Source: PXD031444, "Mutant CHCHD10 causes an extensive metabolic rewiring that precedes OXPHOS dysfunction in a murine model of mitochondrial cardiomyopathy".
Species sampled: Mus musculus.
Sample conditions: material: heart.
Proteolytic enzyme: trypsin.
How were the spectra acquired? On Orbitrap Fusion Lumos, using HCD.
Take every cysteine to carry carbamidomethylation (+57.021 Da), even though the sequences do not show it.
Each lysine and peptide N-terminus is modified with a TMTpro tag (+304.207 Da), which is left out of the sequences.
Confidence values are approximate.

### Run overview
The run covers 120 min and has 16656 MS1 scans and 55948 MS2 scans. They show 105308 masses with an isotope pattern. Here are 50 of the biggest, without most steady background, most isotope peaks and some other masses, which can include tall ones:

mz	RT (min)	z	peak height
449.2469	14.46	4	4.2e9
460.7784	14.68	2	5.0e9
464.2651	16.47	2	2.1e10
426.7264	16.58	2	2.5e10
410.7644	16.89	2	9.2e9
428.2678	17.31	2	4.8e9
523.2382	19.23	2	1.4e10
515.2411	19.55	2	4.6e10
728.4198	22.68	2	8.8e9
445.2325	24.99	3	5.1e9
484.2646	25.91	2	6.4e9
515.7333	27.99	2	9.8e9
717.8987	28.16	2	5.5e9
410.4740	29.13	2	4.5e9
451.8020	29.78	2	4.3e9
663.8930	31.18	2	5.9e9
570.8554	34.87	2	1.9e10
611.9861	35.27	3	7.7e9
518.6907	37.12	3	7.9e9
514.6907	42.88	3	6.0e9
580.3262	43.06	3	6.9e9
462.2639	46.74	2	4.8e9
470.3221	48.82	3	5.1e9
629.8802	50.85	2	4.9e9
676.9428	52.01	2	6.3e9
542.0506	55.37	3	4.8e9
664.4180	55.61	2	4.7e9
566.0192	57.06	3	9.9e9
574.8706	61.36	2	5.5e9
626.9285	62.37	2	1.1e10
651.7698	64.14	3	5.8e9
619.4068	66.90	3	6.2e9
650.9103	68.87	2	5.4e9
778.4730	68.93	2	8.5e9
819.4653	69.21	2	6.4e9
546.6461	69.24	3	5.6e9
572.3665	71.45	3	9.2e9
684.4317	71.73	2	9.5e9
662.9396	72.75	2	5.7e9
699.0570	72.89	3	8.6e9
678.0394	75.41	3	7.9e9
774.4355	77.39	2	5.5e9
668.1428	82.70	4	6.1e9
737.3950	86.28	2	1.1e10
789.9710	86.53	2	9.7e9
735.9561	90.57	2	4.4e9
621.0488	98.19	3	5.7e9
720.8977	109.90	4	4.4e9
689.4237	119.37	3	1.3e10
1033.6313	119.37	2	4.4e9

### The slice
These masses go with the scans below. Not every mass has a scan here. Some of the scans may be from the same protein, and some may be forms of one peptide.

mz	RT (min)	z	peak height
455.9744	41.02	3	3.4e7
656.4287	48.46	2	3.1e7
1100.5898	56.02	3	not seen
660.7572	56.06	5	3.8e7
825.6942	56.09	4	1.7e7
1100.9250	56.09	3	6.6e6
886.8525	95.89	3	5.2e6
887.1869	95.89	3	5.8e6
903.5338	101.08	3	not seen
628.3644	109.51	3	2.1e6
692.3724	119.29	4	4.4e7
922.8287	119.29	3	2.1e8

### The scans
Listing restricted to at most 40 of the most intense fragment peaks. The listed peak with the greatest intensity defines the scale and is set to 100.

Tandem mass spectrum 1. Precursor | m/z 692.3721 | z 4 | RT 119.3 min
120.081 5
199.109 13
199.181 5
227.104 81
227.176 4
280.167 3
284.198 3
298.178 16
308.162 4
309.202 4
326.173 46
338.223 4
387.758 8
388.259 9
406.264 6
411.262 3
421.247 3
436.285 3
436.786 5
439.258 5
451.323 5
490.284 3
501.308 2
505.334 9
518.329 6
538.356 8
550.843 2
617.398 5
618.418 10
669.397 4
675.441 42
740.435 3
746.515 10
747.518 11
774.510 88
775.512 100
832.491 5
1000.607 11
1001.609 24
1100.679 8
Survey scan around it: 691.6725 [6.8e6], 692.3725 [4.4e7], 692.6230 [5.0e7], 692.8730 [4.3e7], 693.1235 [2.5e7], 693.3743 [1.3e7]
Assigned peaks: [(451.323, "y1+ +K"), (538.356, "y2+ +S"), (669.397, "y3+ +M"), (740.435, "y4+ +A"), (518.329, "b2+ +NV"), (617.398, "b3+ +V"), (832.491, "b5+ +SQ"), (501.308, "b2-NH3+"), (120.081, "Imm-F")]
Leading candidate: NVVSQFVSSMSASADVLAMSK
Match probability: 90%
From: Cytochrome b-c1 complex subunit Rieske, mitochondrial (Uqcrfs1, Q9CR68)

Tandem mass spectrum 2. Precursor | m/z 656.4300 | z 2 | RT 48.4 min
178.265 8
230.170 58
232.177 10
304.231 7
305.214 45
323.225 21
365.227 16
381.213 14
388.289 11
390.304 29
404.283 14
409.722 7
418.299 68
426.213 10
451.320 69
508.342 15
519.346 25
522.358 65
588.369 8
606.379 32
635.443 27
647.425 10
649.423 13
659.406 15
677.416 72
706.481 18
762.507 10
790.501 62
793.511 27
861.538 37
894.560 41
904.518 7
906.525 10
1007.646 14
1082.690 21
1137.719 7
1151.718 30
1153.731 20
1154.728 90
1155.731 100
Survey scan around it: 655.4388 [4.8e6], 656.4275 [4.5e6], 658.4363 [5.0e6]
Assigned peaks: [(451.320, "y1+ +K"), (522.358, "y2+ +A"), (635.443, "y3+ +I"), (706.481, "y4+ +A"), (793.511, "y5+ +S"), (894.560, "y6+ +T"), (418.299, "b1+ +L"), (519.346, "b2+ +T"), (606.379, "b3+ +S"), (677.416, "b4+ +A"), (790.501, "b5+ +I"), (861.538, "b6+ +A"), (588.369, "b3-H2O+"), (659.406, "b4-H2O+"), (390.304, "a1+"), (649.423, "a4+"), (762.507, "a5+"), (647.425, "p-H2O++"), (305.214, "intact tag")]
Leading candidate: LTSAIAK
Match probability: 95%
From: Cullin-associated NEDD8-dissociated protein 1 (Cand1, Q6ZQ38) (or a close relative)

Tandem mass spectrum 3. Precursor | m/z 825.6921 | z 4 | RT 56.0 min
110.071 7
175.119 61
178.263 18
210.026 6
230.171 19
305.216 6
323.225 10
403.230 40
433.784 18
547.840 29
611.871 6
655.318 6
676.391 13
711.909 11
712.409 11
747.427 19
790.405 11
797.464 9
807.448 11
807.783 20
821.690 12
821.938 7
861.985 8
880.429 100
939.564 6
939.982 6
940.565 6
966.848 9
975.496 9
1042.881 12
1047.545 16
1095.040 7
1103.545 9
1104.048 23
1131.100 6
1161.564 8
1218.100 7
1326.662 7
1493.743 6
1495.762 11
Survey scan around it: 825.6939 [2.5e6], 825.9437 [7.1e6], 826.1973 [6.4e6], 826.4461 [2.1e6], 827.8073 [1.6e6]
Assigned peaks: [(175.119, "y1+ +R"), (403.230, "y3+ +LD"), (655.318, "y5+ +HD"), (880.429, "y7+ +PQ"), (1103.545, "y19++"), (433.784, "b2++ +KE"), (547.840, "b4++ +ID"), (611.871, "b5++ +Q"), (676.391, "b6++ +E"), (711.909, "b7++ +A"), (747.427, "b8++ +A"), (807.448, "b16+++"), (1095.040, "y19-NH3++"), (110.071, "Imm-H"), (305.216, "intact tag"), (712.409, "b7++ M+1"), (807.783, "b16+++ M+1"), (1104.048, "y19++ M+1")]
Leading candidate: KEIDQEAAVEVSQLRDPQHDLDR
Match probability: 90%
From: Cytochrome b-c1 complex subunit Rieske, mitochondrial (Uqcrfs1, Q9CR68)

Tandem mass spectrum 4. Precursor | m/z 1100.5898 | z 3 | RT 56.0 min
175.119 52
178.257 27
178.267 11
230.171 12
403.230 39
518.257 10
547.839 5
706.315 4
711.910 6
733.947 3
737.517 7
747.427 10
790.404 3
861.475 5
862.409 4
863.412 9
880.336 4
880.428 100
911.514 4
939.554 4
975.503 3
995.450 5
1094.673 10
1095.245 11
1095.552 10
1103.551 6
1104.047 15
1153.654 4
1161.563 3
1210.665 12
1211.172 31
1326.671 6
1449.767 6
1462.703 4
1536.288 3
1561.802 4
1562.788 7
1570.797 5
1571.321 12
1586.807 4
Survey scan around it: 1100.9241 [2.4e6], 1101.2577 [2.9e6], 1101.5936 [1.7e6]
The same neutral mass as scan 3, at another charge and at about the same time. Recurring here: that scan's b4++, b7++, b8++, y1+, y3+, y7+ and y19++.
Assigned peaks: [(175.119, "y1+ +R"), (403.230, "y3+ +LD"), (518.257, "y4+ +D"), (880.428, "y7+ +PQH"), (995.450, "y8+ +D"), (1103.551, "y19++"), (737.517, "b1+ +K"), (1094.673, "b4+ +EID"), (547.839, "b4++"), (711.910, "b7++ +QEA"), (747.427, "b8++ +A"), (861.475, "b10++ +VE"), (1210.665, "b16++"), (1462.703, "y12-NH3+"), (706.315, "int. PQHDLD"), (1104.047, "y19++ M+1"), (1211.172, "b16++ M+1")]
Leading candidate: KEIDQEAAVEVSQLRDPQHDLDR
Match probability: 90%
From: Cytochrome b-c1 complex subunit Rieske, mitochondrial (Uqcrfs1, Q9CR68)

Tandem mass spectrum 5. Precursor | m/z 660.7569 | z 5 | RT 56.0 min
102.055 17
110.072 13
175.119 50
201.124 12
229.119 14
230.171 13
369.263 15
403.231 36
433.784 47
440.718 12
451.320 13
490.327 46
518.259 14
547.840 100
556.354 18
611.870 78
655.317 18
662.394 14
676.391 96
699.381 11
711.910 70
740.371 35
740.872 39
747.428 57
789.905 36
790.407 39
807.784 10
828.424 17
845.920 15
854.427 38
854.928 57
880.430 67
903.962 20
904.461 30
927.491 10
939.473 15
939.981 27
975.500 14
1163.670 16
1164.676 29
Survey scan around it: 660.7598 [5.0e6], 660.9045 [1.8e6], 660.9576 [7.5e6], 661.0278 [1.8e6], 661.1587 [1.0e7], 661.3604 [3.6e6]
The same neutral mass as scan 4, in a different charge state and at about the same time. The peaks in common include that scan's b4++, b7++, b8++, y1+, y3+, y4+ and y7+.
Assigned peaks: [(175.119, "y1+ +R"), (403.231, "y3+ +LD"), (518.259, "y4+ +D"), (655.317, "y5+ +H"), (880.430, "y7+ +PQ"), (440.718, "y7++"), (740.371, "y12++"), (789.905, "y13++ +V"), (854.427, "y14++ +E"), (903.962, "y15++ +V"), (939.473, "y16++ +A"), (369.263, "b1++ +K"), (433.784, "b2++ +E"), (490.327, "b3++ +I"), (547.840, "b4++ +D"), (611.870, "b5++ +Q"), (676.391, "b6++ +E"), (711.910, "b7++ +A"), (747.428, "b8++ +A"), (845.920, "y14-NH3++"), (201.124, "int. ID-CO"), (229.119, "int. ID"), (102.055, "Imm-E"), (110.072, "Imm-H"), (740.872, "y12++ M+1"), (790.407, "y13++ M+1"), (854.928, "y14++ M+1"), (904.461, "y15++ M+1"), (939.981, "y16++ M+1")]
Leading candidate: KEIDQEAAVEVSQLRDPQHDLDR
Match probability: 99%
From: Cytochrome b-c1 complex subunit Rieske, mitochondrial (Uqcrfs1, Q9CR68)

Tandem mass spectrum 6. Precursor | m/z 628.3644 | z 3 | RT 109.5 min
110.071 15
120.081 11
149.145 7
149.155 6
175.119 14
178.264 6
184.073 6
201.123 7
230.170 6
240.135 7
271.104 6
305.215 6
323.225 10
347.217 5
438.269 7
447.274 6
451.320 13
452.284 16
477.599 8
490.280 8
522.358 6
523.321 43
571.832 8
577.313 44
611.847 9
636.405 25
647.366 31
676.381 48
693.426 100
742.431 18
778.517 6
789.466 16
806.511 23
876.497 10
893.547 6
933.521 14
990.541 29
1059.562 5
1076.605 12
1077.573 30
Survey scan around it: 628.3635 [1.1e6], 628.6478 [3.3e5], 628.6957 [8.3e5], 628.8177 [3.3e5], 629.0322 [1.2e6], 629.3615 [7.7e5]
Assigned peaks: [(175.119, "y1+ +R"), (490.280, "y4+ +MLA"), (577.313, "y5+ +S"), (676.381, "y6+ +V"), (789.466, "y7+ +L"), (876.497, "y8+ +S"), (933.521, "y9+ +G"), (990.541, "y10+ +G"), (1077.573, "y11+ +S"), (452.284, "b1+ +F"), (523.321, "b2+ +A"), (636.405, "b3+ +L"), (693.426, "b4+ +G"), (806.511, "b5+ +L"), (893.547, "b6+ +S"), (1059.562, "y11-H2O+"), (1076.605, "b9-H2O+"), (778.517, "a5+"), (201.123, "int. LS"), (120.081, "Imm-F"), (305.215, "intact tag")]
Leading candidate: FALGLSGGSLVSMLAR
Match probability: 99%
From: 6-phosphogluconolactonase (Pgls, Q9CQ60)

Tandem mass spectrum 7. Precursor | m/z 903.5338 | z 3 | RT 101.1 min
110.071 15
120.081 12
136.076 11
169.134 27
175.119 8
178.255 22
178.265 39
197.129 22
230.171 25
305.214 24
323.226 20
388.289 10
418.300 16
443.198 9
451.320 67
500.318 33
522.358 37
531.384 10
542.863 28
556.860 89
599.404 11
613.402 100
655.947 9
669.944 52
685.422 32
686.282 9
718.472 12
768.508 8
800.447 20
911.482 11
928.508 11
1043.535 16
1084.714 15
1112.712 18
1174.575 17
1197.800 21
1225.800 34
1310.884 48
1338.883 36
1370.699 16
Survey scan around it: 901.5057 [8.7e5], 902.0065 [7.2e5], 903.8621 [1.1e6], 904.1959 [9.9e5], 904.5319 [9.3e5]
Assigned peaks: [(451.320, "y1+ +K"), (522.358, "y2+ +A"), (685.422, "y3+ +Y"), (800.447, "y4+ +D"), (928.508, "y5+ +Q"), (1043.535, "y6+ +D"), (1174.575, "y7+ +M"), (1370.699, "y9+ +PV"), (500.318, "b6++"), (1112.712, "b7+ +L"), (556.860, "b7++"), (1225.800, "b8+ +L"), (613.402, "b8++"), (1338.883, "b9+ +L"), (669.944, "b9++"), (718.472, "b10++ +P"), (911.482, "y5-NH3+"), (1084.714, "a7+"), (1197.800, "a8+"), (1310.884, "a9+"), (169.134, "int. PV-CO"), (197.129, "int. PV"), (443.198, "int. PVMD"), (686.282, "int. PVMDQD"), (136.076, "Imm-Y"), (305.214, "intact tag")]
Leading candidate: RPILQSLLLPVMDQDYAK
Match probability: 90%
From: ER membrane protein complex subunit 1 (Emc1, Q8C7X2)

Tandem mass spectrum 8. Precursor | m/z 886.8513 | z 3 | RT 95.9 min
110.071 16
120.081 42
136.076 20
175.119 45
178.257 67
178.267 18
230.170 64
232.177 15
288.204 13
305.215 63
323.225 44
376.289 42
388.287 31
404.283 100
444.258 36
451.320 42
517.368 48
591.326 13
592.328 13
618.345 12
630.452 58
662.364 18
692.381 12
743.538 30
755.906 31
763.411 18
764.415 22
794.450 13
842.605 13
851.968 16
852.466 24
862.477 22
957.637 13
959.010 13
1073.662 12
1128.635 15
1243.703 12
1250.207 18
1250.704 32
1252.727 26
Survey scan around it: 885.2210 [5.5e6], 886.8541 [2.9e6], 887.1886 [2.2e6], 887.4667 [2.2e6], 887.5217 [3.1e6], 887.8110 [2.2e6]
Assigned peaks: [(175.119, "y1+ +R"), (444.258, "y4+ +PAT"), (591.326, "y5+ +F"), (662.364, "y6+ +A"), (763.411, "y7+ +T"), (862.477, "y8+ +V"), (404.283, "b1+ +V"), (517.368, "b2+ +L"), (630.452, "b3+ +L"), (743.538, "b4+ +L"), (842.605, "b5+ +V"), (957.637, "b6+ +D"), (376.289, "a1+"), (120.081, "Imm-F"), (136.076, "Imm-Y"), (305.215, "intact tag")]
Leading candidate: VLLLVDDEYKVTAFPATR
Match probability: 99%
From: ER membrane protein complex subunit 1 (Emc1, Q8C7X2)

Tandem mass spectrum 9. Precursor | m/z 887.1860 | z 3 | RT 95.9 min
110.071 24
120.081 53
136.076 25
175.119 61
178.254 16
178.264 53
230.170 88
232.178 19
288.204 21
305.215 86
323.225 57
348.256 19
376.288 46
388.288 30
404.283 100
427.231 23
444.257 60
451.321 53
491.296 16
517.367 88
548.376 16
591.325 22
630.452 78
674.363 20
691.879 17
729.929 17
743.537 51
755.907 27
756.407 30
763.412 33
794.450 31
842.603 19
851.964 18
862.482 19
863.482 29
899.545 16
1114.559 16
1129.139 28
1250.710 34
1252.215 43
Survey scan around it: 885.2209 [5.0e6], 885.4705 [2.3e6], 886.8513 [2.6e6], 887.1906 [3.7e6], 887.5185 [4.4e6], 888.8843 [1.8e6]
Assigned peaks: [(175.119, "y1+ +R"), (444.257, "y4+ +PAT"), (591.325, "y5+ +F"), (763.412, "y7+ +TA"), (862.482, "y8+ +V"), (404.283, "b1+ +V"), (517.367, "b2+ +L"), (630.452, "b3+ +L"), (743.537, "b4+ +L"), (842.603, "b5+ +V"), (427.231, "y4-NH3+"), (376.288, "a1+"), (120.081, "Imm-F"), (136.076, "Imm-Y"), (305.215, "intact tag"), (863.482, "y8+ M+1")]
Leading candidate: VLLLVDDEYKVTAFPATR picked at isotope +1
Match probability: 99%
From: ER membrane protein complex subunit 1 (Emc1, Q8C7X2)

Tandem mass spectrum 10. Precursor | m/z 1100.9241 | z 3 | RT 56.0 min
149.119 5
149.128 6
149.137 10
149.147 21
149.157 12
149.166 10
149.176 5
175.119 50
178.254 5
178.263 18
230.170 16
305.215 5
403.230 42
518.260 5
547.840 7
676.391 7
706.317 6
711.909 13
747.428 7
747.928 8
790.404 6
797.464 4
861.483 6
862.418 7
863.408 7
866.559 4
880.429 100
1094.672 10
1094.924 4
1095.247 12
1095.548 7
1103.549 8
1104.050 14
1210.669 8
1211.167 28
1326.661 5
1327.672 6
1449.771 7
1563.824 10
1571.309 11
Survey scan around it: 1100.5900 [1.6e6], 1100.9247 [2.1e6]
Assigned peaks: [(175.119, "y1+ +R"), (403.230, "y3+ +LD"), (518.260, "y4+ +D"), (880.429, "y7+ +PQH"), (1103.549, "y19++"), (866.559, "b2+ +KE"), (1094.672, "b4+ +ID"), (547.840, "b4++"), (676.391, "b6++ +QE"), (711.909, "b7++ +A"), (747.428, "b8++ +A"), (861.483, "b10++ +VE"), (1210.669, "b16++"), (862.418, "y7-H2O+"), (863.408, "y7-NH3+"), (1094.924, "p-NH3+++"), (706.317, "int. PQHDLD"), (305.215, "intact tag"), (747.928, "b8++ M+1"), (1104.050, "y19++ M+1"), (1211.167, "b16++ M+1")]
Leading candidate: KEIDQEAAVEVSQLRDPQHDLDR picked at isotope +1
Match probability: 70%
Lower-ranked matches: KEIDQEAAVEVSQ(deam)LRDPQHDLDR (prob. 20%)
A deamidated peptide is hard to tell from a heavier isotope of the unmodified one.
From: Cytochrome b-c1 complex subunit Rieske, mitochondrial (Uqcrfs1, Q9CR68)

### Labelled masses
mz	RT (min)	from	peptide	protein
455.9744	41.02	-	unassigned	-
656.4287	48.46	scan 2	LTSAIAK	Cand1 (or a close relative)
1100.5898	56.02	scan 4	KEIDQEAAVEVSQLRDPQHDLDR	Uqcrfs1
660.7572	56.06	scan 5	KEIDQEAAVEVSQLRDPQHDLDR	Uqcrfs1
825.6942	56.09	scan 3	KEIDQEAAVEVSQLRDPQHDLDR	Uqcrfs1
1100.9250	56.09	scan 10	KEIDQEAAVEVSQLRDPQHDLDR picked at isotope +1 (uncertain)	Uqcrfs1
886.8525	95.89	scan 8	VLLLVDDEYKVTAFPATR	Emc1
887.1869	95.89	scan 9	VLLLVDDEYKVTAFPATR picked at isotope +1	Emc1
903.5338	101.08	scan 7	RPILQSLLLPVMDQDYAK	Emc1
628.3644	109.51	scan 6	FALGLSGGSLVSMLAR	Pgls
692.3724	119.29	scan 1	NVVSQFVSSMSASADVLAMSK	Uqcrfs1
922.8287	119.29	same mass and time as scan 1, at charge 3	NVVSQFVSSMSASADVLAMSK	Uqcrfs1

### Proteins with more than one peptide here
- Scans 1, 3, 4, 5 and 10: 2 peptides of Cytochrome b-c1 complex subunit Rieske, mitochondrial (Uqcrfs1, Q9CR68). These scans cover residues 131-151 and 182-204 of its 274 residues.
- Scans 7, 8 and 9: 2 peptides of ER membrane protein complex subunit 1 (Emc1, Q8C7X2). These scans cover residues 625-660 of its 997 residues.